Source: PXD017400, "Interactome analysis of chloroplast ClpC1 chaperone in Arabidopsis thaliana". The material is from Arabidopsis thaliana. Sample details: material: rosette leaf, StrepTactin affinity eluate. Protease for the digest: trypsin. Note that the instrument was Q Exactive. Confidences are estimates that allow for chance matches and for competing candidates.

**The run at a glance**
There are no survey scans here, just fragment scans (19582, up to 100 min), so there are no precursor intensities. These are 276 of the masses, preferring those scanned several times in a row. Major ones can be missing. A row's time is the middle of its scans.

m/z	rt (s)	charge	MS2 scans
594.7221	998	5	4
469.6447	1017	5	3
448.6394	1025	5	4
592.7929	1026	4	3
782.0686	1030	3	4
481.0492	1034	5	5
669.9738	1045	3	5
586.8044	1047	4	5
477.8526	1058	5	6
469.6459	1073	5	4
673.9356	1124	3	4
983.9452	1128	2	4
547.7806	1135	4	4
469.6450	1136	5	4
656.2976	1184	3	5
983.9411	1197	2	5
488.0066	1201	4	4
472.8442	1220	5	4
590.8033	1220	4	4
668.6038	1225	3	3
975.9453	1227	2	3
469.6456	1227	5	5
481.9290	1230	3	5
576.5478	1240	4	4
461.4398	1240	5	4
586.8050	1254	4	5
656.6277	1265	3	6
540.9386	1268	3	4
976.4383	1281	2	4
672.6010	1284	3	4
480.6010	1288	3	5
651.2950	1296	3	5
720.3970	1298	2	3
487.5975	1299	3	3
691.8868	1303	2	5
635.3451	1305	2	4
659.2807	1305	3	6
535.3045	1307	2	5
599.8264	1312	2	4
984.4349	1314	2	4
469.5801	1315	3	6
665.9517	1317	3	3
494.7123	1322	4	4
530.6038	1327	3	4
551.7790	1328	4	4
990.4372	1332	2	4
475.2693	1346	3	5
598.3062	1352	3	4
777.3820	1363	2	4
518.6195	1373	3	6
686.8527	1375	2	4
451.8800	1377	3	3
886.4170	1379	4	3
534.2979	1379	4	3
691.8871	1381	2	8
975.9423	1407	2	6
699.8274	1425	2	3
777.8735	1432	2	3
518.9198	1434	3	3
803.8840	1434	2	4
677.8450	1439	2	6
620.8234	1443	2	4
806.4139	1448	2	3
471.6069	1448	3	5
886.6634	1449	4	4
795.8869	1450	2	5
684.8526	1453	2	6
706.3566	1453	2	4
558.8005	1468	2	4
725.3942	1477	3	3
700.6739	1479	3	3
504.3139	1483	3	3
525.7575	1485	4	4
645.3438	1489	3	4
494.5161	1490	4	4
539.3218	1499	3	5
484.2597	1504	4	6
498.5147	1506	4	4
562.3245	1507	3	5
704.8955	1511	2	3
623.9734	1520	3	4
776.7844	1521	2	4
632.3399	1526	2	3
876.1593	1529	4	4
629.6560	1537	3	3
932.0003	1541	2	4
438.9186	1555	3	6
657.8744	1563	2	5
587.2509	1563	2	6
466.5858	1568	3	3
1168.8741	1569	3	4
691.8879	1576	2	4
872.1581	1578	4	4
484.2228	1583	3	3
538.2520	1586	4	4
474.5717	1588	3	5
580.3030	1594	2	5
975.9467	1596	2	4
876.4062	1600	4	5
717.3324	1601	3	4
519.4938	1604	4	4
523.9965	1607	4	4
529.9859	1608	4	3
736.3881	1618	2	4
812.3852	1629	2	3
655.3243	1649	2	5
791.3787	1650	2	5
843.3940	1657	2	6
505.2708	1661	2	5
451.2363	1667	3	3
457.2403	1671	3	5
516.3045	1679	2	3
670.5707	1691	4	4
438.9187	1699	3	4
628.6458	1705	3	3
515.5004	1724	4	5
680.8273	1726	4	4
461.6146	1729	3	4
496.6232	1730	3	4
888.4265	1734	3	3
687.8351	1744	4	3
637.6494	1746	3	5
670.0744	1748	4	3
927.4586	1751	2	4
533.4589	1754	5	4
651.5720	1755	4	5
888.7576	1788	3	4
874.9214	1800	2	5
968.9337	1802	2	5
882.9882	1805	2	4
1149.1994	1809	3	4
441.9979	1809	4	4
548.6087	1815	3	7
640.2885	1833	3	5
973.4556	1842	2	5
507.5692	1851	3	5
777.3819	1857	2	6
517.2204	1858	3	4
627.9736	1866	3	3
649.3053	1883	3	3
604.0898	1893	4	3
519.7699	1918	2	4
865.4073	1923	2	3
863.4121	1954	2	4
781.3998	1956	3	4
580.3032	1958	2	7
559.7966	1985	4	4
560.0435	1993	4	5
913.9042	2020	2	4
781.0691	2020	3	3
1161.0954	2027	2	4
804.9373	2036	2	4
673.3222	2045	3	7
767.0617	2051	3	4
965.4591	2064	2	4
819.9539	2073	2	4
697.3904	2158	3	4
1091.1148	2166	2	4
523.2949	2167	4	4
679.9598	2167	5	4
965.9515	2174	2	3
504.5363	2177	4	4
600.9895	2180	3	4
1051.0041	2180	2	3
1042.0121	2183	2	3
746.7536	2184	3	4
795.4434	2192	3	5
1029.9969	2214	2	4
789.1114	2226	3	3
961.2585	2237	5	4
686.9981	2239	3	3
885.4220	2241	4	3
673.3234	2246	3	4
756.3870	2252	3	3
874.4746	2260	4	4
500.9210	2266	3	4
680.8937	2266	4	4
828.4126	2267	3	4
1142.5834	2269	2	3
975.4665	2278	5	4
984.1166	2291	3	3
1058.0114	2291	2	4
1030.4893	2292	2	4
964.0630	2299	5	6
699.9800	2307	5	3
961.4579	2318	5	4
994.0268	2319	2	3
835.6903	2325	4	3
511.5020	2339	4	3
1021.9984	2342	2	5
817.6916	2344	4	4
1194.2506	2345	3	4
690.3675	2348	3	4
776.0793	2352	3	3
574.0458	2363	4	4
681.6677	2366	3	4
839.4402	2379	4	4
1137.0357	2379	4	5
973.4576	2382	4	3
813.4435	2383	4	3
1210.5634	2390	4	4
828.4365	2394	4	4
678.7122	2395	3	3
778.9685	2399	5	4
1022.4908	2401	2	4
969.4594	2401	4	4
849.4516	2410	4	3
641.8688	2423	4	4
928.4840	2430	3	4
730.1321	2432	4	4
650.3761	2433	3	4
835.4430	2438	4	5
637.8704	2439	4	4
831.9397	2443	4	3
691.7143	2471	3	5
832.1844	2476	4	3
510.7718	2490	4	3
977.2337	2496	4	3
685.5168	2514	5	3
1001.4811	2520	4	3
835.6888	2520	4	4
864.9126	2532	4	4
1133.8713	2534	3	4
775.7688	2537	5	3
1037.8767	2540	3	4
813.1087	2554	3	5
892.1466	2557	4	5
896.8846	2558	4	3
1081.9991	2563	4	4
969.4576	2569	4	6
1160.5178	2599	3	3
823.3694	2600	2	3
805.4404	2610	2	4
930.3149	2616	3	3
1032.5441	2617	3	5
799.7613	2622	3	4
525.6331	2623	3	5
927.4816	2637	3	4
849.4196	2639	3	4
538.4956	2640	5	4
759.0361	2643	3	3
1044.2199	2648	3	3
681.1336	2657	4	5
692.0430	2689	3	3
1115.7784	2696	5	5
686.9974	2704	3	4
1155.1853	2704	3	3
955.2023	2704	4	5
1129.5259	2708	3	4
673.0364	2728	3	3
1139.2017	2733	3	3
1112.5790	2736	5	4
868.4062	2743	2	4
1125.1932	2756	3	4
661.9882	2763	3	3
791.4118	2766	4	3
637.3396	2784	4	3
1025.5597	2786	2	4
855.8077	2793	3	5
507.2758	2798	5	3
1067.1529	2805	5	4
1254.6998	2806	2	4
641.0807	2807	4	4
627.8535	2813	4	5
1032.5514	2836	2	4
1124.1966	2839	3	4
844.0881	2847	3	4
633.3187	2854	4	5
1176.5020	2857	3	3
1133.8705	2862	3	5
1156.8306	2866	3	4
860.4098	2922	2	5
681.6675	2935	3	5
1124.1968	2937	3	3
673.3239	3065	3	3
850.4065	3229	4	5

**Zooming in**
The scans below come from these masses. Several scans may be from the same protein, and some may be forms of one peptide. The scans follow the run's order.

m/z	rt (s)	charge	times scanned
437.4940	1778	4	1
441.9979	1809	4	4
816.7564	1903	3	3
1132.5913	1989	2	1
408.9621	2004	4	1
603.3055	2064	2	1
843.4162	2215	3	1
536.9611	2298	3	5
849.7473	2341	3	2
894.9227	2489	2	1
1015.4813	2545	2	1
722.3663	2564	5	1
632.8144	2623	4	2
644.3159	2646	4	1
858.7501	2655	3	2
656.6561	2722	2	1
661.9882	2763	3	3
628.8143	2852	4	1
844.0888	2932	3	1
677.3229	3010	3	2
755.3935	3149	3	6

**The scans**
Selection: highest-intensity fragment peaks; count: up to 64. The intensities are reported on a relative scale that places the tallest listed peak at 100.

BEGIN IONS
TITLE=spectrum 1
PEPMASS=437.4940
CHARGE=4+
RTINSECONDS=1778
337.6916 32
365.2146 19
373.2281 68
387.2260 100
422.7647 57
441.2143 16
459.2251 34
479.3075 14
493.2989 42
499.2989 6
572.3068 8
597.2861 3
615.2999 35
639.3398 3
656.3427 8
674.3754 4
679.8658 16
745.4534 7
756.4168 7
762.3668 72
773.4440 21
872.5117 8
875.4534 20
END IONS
Peptide: RRPYTVVLFD(-18.01)EIEK (long shot) / RRPYTVVLFDE(-18.01)IEK (long shot)
Fragment annotation (first sequence): b6 2+ 387.2260, y6 762.3668, b8 2+ 493.2989, y5 615.2999, b5 2+ 337.6916, b6 773.4440, y7 875.4534, b11 2+ 679.8658, b7 872.5117, b6-NH3 756.4168, a6 745.4534, b5 674.3754, y5-H2O 597.2861

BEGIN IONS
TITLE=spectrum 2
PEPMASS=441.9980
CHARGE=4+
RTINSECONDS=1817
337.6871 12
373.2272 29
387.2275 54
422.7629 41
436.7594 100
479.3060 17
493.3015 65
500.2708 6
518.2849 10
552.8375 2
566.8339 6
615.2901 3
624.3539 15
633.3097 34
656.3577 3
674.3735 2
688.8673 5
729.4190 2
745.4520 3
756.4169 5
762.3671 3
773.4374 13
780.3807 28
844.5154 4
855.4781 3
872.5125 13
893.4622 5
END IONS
Peptide: RRPYTVVLFDEIEK (near certain)
Fragment annotation: b7 2+ 436.7594, b8 2+ 493.3015, b6 2+ 387.2275, y5 633.3097, y6 780.3807, b10 2+ 624.3539, b6 773.4374, b7 872.5125, b5 2+ 337.6871, y4 518.2849, y4-H2O 500.2708, b9 2+ 566.8339, b11 2+ 688.8673, y7 893.4622, b6-NH3 756.4169, a7 844.5154, b5-H2O 656.3577, y6-H2O 762.3671, a6 745.4520, y5-H2O 615.2901, b7-NH3 855.4781, b5 674.3735

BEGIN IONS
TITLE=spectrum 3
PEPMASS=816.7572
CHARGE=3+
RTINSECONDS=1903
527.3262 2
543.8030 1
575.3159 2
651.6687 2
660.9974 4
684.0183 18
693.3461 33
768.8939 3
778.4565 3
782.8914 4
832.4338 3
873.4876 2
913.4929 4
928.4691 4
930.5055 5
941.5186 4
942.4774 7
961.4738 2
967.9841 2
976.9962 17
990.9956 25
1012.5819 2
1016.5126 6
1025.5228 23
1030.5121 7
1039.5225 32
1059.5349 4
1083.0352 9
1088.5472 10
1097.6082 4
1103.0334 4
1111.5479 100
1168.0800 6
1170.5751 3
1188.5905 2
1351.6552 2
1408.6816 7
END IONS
Peptide: LIGSPPGYVGYT(+27.99)EGGQLTEAVRR (long shot)
Fragment annotation: y21 2+ 1111.5479, y19 2+ 1039.5225, y18 2+ 990.9956, y20 2+ 1083.0352, y19-H2O 2+ 1030.5121, y17 2+ 942.4774, y22 2+ 1168.0800, b10 941.5186, y21-NH3 2+ 1103.0334, y14 2+ 782.8914, y15 2+ 832.4338, y10 2+ 543.8030

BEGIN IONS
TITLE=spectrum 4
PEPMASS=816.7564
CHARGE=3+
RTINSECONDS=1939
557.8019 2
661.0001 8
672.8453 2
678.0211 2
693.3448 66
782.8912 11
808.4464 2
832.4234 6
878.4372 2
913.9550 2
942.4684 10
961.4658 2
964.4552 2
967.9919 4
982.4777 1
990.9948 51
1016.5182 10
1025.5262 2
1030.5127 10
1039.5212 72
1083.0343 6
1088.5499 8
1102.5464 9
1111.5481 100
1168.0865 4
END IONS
Peptide: LIGSPPGYVGYTEGGQLT(+27.99)EAVRR (likely) / LIGSPPGYVGYT(+27.99)EGGQLTEAVRR (long shot)
Fragment annotation (first sequence): y21 2+ 1111.5481, y19 2+ 1039.5212, y18 2+ 990.9948, y14 2+ 782.8912, y19-H2O 2+ 1030.5127, y17 2+ 942.4684, y21-H2O 2+ 1102.5464, y15 2+ 832.4234, y20 2+ 1083.0343, y22 2+ 1168.0865, y16 2+ 913.9550, y10 2+ 557.8019, y12 2+ 672.8453, y18-NH3 2+ 982.4777

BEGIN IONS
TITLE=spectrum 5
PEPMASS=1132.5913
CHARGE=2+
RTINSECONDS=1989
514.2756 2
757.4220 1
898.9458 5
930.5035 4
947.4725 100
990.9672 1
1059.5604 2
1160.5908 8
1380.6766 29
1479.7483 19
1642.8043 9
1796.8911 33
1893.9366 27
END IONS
Peptide: LIGSPPGYVGYTEGGQLTEAVR (very likely)
Fragment annotation: y18 2+ 947.4725, y17 1796.8911, y13 1380.6766, y18 1893.9366, y14 1479.7483, y15 1642.8043, y11 1160.5908, y17 2+ 898.9458, y9 930.5035

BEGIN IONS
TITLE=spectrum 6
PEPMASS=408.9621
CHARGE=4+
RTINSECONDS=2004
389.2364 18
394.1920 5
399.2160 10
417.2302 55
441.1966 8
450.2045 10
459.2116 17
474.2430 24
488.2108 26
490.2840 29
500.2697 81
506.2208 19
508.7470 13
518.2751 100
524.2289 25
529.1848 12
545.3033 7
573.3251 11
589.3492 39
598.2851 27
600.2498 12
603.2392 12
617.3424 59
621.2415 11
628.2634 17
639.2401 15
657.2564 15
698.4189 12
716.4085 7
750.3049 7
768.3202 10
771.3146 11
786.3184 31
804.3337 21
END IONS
Peptide: RPYTVVLFDEIEK with an aluminium ion in place of three protons (+23.958 Da); the site is not settled (very likely)
Fragment annotation: b4 518.2751, b4-H2O 500.2697, b5 617.3424, b3 417.2302, a5 589.3492, y6-H2O 786.3184, y6 804.3337, y3 389.2364, y7 2+ 459.2116, y5 657.2564, y8 2+ 508.7470, internal-LFD(+23.96)E 529.1848, y7-H2O 2+ 450.2045, b3-H2O 399.2160, b6 716.4085

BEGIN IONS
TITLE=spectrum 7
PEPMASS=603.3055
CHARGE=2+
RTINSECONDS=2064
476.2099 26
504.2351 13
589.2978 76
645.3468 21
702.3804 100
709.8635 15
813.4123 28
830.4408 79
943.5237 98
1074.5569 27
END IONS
Peptide: MMLQILEDGR (near certain)
Fragment annotation: y6 702.3804, y8 943.5237, y7 830.4408, y5 589.2978, y7-NH3 813.4123, y9 1074.5569, y4 476.2099, b4 504.2351

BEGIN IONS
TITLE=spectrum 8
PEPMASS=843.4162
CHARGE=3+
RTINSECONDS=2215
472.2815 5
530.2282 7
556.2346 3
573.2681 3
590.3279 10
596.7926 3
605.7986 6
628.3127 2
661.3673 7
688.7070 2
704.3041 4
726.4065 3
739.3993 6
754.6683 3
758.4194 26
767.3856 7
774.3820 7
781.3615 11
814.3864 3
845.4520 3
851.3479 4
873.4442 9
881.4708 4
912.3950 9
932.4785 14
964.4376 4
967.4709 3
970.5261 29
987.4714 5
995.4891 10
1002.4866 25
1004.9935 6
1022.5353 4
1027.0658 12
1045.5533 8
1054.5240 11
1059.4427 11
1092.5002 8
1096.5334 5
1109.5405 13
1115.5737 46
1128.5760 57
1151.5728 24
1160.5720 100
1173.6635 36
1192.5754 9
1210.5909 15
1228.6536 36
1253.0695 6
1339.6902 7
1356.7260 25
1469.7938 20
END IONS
Peptide: AHPDVFNMM(+15.99)LQILEDGRLTD(-18.01)SK (toss-up) / AHPDVFNMM(+15.99)LQILEDGRLT(-18.01)DSK (long shot) / AHPDVFNMM(+15.99)LQILEDGRLTDS(-18.01)K (long shot) / AHPDVFNM(+15.99)MLQILEDGRLT(-18.01)DSK (long shot)
Fragment annotation (first sequence): y20 2+ 1160.5720, y20-CH4SO 2+ 1128.5760, y10 1115.5737, y11 1228.6536, y7 758.4194, y9 1002.4866, y12 1356.7260, y20-H2O 2+ 1151.5728, y13 1469.7938, y18 2+ 1054.5240, b7 781.3615, b9 1059.4427, y8 873.4442, b8 912.3950, b9 2+ 530.2282, y12-NH3 1339.6902, y17 2+ 1004.9935, y18-CH4SO 2+ 1022.5353, internal-PDVFNM 704.3041, y13-H2O 2+ 726.4065, internal-PDVFN 573.2681

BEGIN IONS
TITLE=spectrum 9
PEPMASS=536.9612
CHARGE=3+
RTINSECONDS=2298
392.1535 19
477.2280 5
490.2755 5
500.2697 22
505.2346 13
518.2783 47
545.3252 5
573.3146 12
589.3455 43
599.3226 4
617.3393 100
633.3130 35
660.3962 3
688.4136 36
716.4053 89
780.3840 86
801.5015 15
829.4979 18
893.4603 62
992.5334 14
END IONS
Compared with scan 6, the neutral mass is about 23.96 Da lighter. Recurring here: scan 6's b4, b5 and b6. Moved by the same mass: scan 6's y5 to 633.3130, y6 to 780.3840.
Peptide: RPYTVVLFDEIEK (very likely)
Fragment annotation: b5 617.3393, b6 716.4053, y6 780.3840, y7 893.4603, b4 518.2783, a5 589.3455, a6 688.4136, y5 633.3130, b4-H2O 500.2697, b7 829.4979, a7 801.5015, y8 992.5334, internal-LFDE 505.2346, b5-H2O 599.3226

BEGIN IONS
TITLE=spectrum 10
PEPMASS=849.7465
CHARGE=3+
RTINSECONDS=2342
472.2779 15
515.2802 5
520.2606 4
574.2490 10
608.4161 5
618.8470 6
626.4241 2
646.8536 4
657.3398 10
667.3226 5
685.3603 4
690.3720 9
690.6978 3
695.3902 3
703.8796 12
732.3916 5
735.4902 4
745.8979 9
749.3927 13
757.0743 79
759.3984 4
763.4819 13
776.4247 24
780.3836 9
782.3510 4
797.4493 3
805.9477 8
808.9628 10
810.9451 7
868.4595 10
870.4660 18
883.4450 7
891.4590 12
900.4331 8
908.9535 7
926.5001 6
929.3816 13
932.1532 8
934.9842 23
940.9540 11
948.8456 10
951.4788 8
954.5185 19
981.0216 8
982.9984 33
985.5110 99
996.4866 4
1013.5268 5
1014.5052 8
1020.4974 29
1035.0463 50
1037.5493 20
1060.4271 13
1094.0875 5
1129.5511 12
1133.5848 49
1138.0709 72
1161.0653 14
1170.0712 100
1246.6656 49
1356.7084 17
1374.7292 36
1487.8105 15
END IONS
Peptide: AHPDVFN(+0.98)M(+15.99)MLQILEDGRLTDSK (very likely) / AHPDVFN(+0.98)MM(+15.99)LQILEDGRLTDSK (long shot)
Fragment annotation (first sequence): y20 2+ 1170.0712, y20-CH4SO 2+ 1138.0709, y10 1133.5848, y11 1246.6656, y12 1374.7292, y9 1020.4974, y7 776.4247, y12-H2O 1356.7084, y13 1487.8105, y20-H2O 2+ 1161.0653, b9 1060.4271, b8 929.3816, y8 891.4590, y16 2+ 940.9540, internal-PDVFN(+0.98) 574.2490, y20 3+ 780.3836, y17 2+ 1014.5052, y15 2+ 883.4450, b6 667.3226, b5 520.2606, b7 782.3510, y7-NH3 759.3984

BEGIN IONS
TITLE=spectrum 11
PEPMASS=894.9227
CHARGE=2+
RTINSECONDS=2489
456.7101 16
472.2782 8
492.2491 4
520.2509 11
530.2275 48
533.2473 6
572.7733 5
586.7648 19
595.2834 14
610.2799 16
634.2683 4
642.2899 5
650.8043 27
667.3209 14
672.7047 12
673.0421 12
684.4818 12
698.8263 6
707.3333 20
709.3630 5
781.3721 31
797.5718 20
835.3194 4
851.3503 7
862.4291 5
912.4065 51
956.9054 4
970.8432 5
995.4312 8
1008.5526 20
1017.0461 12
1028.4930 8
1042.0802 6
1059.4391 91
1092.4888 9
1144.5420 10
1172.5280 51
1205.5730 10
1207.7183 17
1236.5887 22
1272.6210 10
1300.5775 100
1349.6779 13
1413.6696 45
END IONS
Peptide: AHPDVFNMM(+15.99)LQILED (near certain)
Fragment annotation: b11 1300.5775, b9 1059.4391, b10 1172.5280, b8 912.4065, b9 2+ 530.2275, b12 1413.6696, b7 781.3721, b11 2+ 650.8043, b11-CH4SO 1236.5887, b12 2+ 707.3333, b10 2+ 586.7648, b8 2+ 456.7101, b6 667.3209, b12-CH4SO 1349.6779, b5 520.2509, b12-NH3 2+ 698.8263, b11-NH3 2+ 642.2899

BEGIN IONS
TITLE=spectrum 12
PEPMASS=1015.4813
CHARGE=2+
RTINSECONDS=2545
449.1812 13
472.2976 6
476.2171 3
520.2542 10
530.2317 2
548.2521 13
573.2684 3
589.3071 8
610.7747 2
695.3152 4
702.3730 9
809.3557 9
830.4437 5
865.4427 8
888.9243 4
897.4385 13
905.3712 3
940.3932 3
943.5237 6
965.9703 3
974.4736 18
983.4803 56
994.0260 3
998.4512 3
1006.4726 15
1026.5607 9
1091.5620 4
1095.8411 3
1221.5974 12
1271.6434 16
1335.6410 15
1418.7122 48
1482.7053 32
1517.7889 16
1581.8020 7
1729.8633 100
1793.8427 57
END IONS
Against scan 7, this peptide measures about 824.35 Da heavier. Recurring here: that scan's y4, y6, y7 and y8.
Peptide: (+27.99)-AHPDVFNMM(+15.99)LQILEDGR (very likely)
Fragment annotation: y15-CH4SO 1729.8633, y15 1793.8427, precursor-CH4SO 2+ 983.4803, y12-CH4SO 1418.7122, y12 1482.7053, y13-CH4SO 1517.7889, y11-CH4SO 1271.6434, precursor-H2O 2+ 1006.4726, y11 1335.6410, b5 548.2521, y15 2+ 897.4385, b4 449.1812, y10 1221.5974, a5 520.2542, y9-CH4SO 1026.5607, b7 809.3557, y6 702.3730, y13 1581.8020, y8 943.5237, y7 830.4437, y15-NH3 2+ 888.9243, b6 695.3152, b8 940.3932, y4 476.2171, y16 2+ 965.9703, internal-PDVFN 573.2684, b5-H2O 530.2317

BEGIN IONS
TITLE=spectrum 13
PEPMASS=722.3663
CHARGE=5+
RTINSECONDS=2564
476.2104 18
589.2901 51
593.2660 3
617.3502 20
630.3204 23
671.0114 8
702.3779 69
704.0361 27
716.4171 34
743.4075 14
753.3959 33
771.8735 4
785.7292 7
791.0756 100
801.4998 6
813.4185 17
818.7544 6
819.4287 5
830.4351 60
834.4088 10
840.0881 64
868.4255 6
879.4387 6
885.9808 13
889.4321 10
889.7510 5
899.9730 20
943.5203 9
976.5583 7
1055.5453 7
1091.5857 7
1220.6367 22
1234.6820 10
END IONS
Against scan 12, this peptide measures about 1577.85 Da heavier. The peaks in common include scan 12's y4, y6, y7 and y8.
Peptide: RPYTVVLFDEIEKAHPDVFNM(+15.99)M(+15.99)LQILEDGR (near certain)
Fragment annotation: b20 3+ 791.0756, y6 702.3779, b21 3+ 840.0881, y7 830.4351, y5 589.2901, b6 716.4171, b18 3+ 704.0361, b10 1220.6367, b15 2+ 899.9730, b5 617.3502, y4 476.2104, y7-NH3 813.4185, y8 943.5203, b17 3+ 671.0114, b9 1091.5857, b18 2+ 1055.5453, b8 976.5583

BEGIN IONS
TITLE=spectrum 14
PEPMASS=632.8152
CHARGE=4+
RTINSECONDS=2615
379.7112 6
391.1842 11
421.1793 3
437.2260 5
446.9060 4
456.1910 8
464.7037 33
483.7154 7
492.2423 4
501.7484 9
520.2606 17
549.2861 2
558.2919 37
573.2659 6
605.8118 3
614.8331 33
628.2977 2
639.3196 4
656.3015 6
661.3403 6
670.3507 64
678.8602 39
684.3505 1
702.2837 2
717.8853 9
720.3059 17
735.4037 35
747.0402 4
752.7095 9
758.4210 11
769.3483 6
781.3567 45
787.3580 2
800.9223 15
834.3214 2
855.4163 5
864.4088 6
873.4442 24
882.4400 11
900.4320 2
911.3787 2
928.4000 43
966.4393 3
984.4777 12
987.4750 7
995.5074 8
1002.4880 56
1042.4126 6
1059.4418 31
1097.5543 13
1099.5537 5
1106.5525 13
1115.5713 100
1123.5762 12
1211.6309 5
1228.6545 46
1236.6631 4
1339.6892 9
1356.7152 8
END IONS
Peptide: AHPDVFNM(+15.99)MLQILEDGRLTD(-18.01)SK (toss-up) / AHPDVFNM(+15.99)MLQILEDGRLT(-18.01)DSK (long shot) / AHPDVFNM(+15.99)MLQILEDGRLTDS(-18.01)K (long shot)
Fragment annotation (first sequence): y10 1115.5713, y12-NH3 2+ 670.3507, y9 1002.4880, y11 1228.6545, b7 781.3567, b8 928.4000, y12 2+ 678.8602, y10 2+ 558.2919, y13 2+ 735.4037, y11 2+ 614.8331, b8 2+ 464.7037, b9 1059.4418, y8 873.4442, internal-PDVFNM(+15.99) 720.3059, y14 2+ 800.9223, y10-H2O 1097.5543, y9-H2O 984.4777, y7 758.4210, b7 2+ 391.1842, y9 2+ 501.7484, y12-NH3 1339.6892, y12 1356.7152, b8-NH3 2+ 456.1910, b9-NH3 1042.4126, internal-PDVFN 573.2659, y7 2+ 379.7112, b19 2+ 1099.5537, y11-NH3 1211.6309, y8 2+ 437.2260, b4 421.1793, b8-NH3 911.3787, y10-H2O 2+ 549.2861

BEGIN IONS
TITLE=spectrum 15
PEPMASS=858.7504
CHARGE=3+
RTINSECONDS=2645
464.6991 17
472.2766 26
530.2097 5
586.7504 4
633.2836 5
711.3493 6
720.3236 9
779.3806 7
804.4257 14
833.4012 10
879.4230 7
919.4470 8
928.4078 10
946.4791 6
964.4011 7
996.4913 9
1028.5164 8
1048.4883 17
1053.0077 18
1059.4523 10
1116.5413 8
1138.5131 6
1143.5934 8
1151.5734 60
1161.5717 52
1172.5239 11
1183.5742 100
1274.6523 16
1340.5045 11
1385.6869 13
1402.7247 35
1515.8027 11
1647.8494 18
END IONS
Peptide: AHPDVFNM(+15.99)MLQILEDGRLTDS(+27.99)K (long shot) / AHPDVFNM(+15.99)MLQILEDGRLT(+27.99)DSK (long shot)
Fragment annotation (first sequence): y20 2+ 1183.5742, y20-CH4SO 2+ 1151.5734, y10 1161.5717, y12 1402.7247, b8 2+ 464.6991, y9 1048.4883, y11 1274.6523, y7 804.4257, y12-NH3 1385.6869, y13 1515.8027, b10 1172.5239, b9 1059.4523, b8 928.4078, y8 919.4470

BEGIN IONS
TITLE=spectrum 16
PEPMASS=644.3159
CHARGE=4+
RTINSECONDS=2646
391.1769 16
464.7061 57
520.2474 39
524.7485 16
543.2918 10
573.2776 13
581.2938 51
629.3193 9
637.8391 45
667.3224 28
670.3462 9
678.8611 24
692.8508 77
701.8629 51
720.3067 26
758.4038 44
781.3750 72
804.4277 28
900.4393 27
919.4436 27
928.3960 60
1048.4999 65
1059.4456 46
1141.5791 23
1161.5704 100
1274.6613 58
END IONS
Peptide: AHPDVFNM(+15.99)MLQILEDGRLTDS(+27.99)K (toss-up) / AHPDVFNM(+15.99)MLQILEDGRLT(+27.99)DSK (toss-up)
Fragment annotation (first sequence): y10 1161.5704, y12-H2O 2+ 692.8508, b7 781.3750, y9 1048.4999, b8 928.3960, y11 1274.6613, b8 2+ 464.7061, y10 2+ 581.2938, y12 2+ 701.8629, b9 1059.4456, y11 2+ 637.8391, y13 2+ 758.4038, b5 520.2474, b6 667.3224, y7 804.4277, y8 919.4436, internal-PDVFNM(+15.99) 720.3067, y9 2+ 524.7485, y5-H2O 573.2776, y11-NH3 2+ 629.3193

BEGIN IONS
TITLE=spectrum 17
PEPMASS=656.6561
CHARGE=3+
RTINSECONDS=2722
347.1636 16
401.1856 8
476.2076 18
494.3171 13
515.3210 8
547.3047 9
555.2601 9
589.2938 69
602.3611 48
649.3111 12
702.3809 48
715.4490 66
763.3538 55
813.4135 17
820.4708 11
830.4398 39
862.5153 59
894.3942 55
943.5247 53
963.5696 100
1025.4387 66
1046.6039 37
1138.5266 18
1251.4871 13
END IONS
Relative to scan 7, this peptide measures about 762.35 Da heavier. Shared peaks include scan 7's y4, y5, y6, y7 and y8.
Peptide: AHPD(-18.01)VFNMMLQILEDGR (likely)
Fragment annotation: y5 589.2938, b9 1025.4387, b8 894.3942, b7 763.3538, y8 943.5247, y6 702.3809, y7 830.4398, b10 1138.5266, y4 476.2076, y7-NH3 813.4135, b6 649.3111, internal-PD(-18.01)VFN 555.2601

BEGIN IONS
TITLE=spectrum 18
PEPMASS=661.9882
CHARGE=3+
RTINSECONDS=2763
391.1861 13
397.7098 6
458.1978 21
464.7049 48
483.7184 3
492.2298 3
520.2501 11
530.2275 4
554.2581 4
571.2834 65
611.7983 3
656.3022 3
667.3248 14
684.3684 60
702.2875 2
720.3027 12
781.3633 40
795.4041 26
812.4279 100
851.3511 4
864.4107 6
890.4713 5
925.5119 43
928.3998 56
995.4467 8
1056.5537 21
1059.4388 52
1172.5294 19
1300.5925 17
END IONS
Compared with scan 11, the neutral mass is about 195.11 Da heavier. Shared peaks include scan 11's b5, b6, b7, b9, b9 2+, b10 and b11.
Peptide: AHPDVFNM(+15.99)MLQILED(-18.01)GR (toss-up) / AHPDVFNM(+15.99)MLQILE(-18.01)DGR (long shot)
Fragment annotation (first sequence): y7 812.4279, y5 571.2834, y6 684.3684, b8 928.3998, b9 1059.4388, b8 2+ 464.7049, y8 925.5119, b7 781.3633, y7-NH3 795.4041, y4 458.1978, y9 1056.5537, b10 1172.5294, b11 1300.5925, b6 667.3248, b7 2+ 391.1861, internal-PDVFNM(+15.99) 720.3027, b5 520.2501, b9-CH4SO 995.4467, y7-H2O 2+ 397.7098, y5-NH3 554.2581, b9 2+ 530.2275, precursor-NH3 3+ 656.3022

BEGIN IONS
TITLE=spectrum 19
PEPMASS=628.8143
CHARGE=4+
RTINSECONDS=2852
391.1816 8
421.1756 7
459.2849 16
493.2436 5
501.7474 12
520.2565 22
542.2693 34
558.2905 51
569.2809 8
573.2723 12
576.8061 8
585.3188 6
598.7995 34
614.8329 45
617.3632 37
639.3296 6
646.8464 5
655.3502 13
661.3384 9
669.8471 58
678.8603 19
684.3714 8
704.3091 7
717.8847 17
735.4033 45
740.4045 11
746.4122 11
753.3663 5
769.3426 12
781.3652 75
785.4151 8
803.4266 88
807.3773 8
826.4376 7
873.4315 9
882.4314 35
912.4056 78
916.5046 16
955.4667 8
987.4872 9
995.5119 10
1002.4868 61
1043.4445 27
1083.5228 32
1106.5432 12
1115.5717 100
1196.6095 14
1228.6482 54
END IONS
Peptide: AHPDVFNMMLQILEDGRLTD(-18.01)SK (long shot) / AHPDVFNMMLQILED(-18.01)GRLTDSK (long shot) / AHPDVFNMMLQILEDGRLT(-18.01)DSK (long shot)
Fragment annotation (first sequence): y10 1115.5717, b8 912.4056, b7 781.3652, y9 1002.4868, y11 1228.6482, y10 2+ 558.2905, y11 2+ 614.8329, y13 2+ 735.4033, b9 1043.4445, b5 520.2565, y12 2+ 678.8603, internal-PDVFN 573.2723, y9 2+ 501.7474, y7-H2O 740.4045, b7 2+ 391.1816, y6-NH3 684.3714, internal-PDVFNM 704.3091, a7 753.3663

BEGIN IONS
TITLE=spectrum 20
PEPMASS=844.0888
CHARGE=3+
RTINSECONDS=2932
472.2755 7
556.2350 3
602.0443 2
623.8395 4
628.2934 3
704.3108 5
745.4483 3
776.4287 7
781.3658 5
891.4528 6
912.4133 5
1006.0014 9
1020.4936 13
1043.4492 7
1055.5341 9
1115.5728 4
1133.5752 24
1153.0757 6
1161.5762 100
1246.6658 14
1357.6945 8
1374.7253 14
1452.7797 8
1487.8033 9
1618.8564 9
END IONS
Against scan 10, the neutral mass is about 16.97 Da lighter. Shared peaks include that scan's y7, y8, y9, y10, y11, y12 and y13. Moved by the same mass, divided by the ion's charge: that scan's b8 to 912.4133, b9 to 1043.4492, y17 2+ to 1006.0014, y20 2+ to 1161.5762.
Peptide: AHPDVFNMMLQILEDGRLTDSK (near certain)
Fragment annotation: y20 2+ 1161.5762, y10 1133.5752, y11 1246.6658, y12 1374.7253, y9 1020.4936, y17 2+ 1006.0014, y13 1487.8033, y14 1618.8564, y18 2+ 1055.5341, y12-NH3 1357.6945, y7 776.4287, b9 1043.4492, y8 891.4528, y20-NH3 2+ 1153.0757, b7 781.3658, b8 912.4133, internal-PDVFNM 704.3108, y10-H2O 1115.5728, y11 2+ 623.8395

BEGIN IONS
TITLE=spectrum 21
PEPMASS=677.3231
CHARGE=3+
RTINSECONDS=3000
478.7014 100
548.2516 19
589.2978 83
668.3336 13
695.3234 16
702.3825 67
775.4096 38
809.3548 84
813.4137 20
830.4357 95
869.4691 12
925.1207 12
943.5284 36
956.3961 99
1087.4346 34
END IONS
Same neutral mass as scan 12, in a different charge state, but 8 min later. A modification may sit on another residue here, which would move the fragments between the two sites. Shared peaks include that scan's b5, b6, b7, y6, y7 and y8.
Peptide: (+27.99)-AHPDVFNM(+15.99)MLQILEDGR (likely)
Fragment annotation: b8 2+ 478.7014, b8 956.3961, y7 830.4357, b7 809.3548, y5 589.2978, y6 702.3825, y8 943.5284, b9 1087.4346, y7-NH3 813.4137, b5 548.2516, b6 695.3234, y11 2+ 668.3336

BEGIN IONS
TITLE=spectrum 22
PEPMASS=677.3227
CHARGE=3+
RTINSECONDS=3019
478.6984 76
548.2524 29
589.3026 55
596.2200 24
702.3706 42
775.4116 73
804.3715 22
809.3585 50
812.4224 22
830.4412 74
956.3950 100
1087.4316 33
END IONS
Peptide: (+27.99)-AHPDVFNM(+15.99)MLQILEDGR (long shot)
Fragment annotation: b8 956.3950, b8 2+ 478.6984, y7 830.4412, y5 589.3026, b7 809.3585, y6 702.3706, b9 1087.4316, b5 548.2524, y7-H2O 812.4224

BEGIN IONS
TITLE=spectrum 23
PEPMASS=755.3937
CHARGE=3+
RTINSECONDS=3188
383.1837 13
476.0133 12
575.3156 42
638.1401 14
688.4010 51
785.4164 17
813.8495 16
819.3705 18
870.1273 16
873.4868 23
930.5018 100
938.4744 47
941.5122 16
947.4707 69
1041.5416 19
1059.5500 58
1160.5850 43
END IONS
Same neutral mass as scan 5, at another charge, but 20 min later. Recurring here: scan 5's y9, y11 and y18 2+.
Peptide: LIGSPPGYVGYTEGGQLTEAVR (very likely)
Fragment annotation: y9 930.5018, y18 2+ 947.4707, y10 1059.5500, y6 688.4010, y18-H2O 2+ 938.4744, y11 1160.5850, y5 575.3156, y8 873.4868, y10-H2O 1041.5416, b8 785.4164, b10 941.5122

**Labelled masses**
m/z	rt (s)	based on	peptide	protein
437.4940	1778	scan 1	RRPYTVVLFD(-18.01)EIEK (only a guess)	CLPC1, if the peptide is right
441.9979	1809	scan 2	RRPYTVVLFDEIEK	CLPC1
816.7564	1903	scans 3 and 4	LIGSPPGYVGYTEGGQLT(+27.99)EAVRR (uncertain)	CLPC1 (or a close relative), if the peptide is right
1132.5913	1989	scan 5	LIGSPPGYVGYTEGGQLTEAVR	CLPC1 (or a close relative)
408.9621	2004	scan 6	RPYTVVLFDEIEK, carrying an aluminium ion in place of three protons (+23.958 Da) at an undetermined site	CLPC1
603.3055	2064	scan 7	MMLQILEDGR	CLPC1 (or a close relative)
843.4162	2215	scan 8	AHPDVFNMM(+15.99)LQILEDGRLTD(-18.01)SK (site uncertain)	CLPC1 (or a close relative)
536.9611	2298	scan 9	RPYTVVLFDEIEK	CLPC1
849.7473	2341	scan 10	AHPDVFN(+0.98)M(+15.99)MLQILEDGRLTDSK (site uncertain)	CLPC1 (or a close relative)
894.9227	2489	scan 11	AHPDVFNMM(+15.99)LQILED	CLPC1 (or a close relative)
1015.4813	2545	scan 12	(+27.99)-AHPDVFNMM(+15.99)LQILEDGR	CLPC1 (or a close relative)
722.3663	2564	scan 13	RPYTVVLFDEIEKAHPDVFNM(+15.99)M(+15.99)LQILEDGR	CLPC1
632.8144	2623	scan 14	AHPDVFNM(+15.99)MLQILEDGRLTD(-18.01)SK (site uncertain)	CLPC1 (or a close relative)
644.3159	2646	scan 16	AHPDVFNM(+15.99)MLQILEDGRLTDS(+27.99)K (site uncertain)	CLPC1 (or a close relative)
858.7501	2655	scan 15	AHPDVFNM(+15.99)MLQILEDGRLTDS(+27.99)K (only a guess)	CLPC1 (or a close relative), if the peptide is right
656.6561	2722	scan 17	AHPD(-18.01)VFNMMLQILEDGR (uncertain)	CLPC1 (or a close relative), if the peptide is right
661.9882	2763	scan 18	AHPDVFNM(+15.99)MLQILED(-18.01)GR (site uncertain)	CLPC1 (or a close relative)
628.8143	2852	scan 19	AHPDVFNMMLQILEDGRLTD(-18.01)SK (only a guess)	CLPC1 (or a close relative), if the peptide is right
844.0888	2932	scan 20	AHPDVFNMMLQILEDGRLTDSK	CLPC1 (or a close relative)
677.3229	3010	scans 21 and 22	(+27.99)-AHPDVFNM(+15.99)MLQILEDGR (uncertain)	CLPC1 (or a close relative), if the peptide is right
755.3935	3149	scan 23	LIGSPPGYVGYTEGGQLTEAVR	CLPC1 (or a close relative)

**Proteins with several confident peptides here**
- Scans 2, 5, 6, 7, 8, 9, 10, 11, 12, 13, 14, 16, 18, 20 and 23: 8 peptides of Chaperone protein ClpC1, chloroplastic (CLPC1, Q9FI56). These scans cover residues 686-743 of its 929 residues. 5 of the peptides could also come from a close relative. Scans 1, 3, 4, 15, 17, 19, 21 and 22 may belong here too.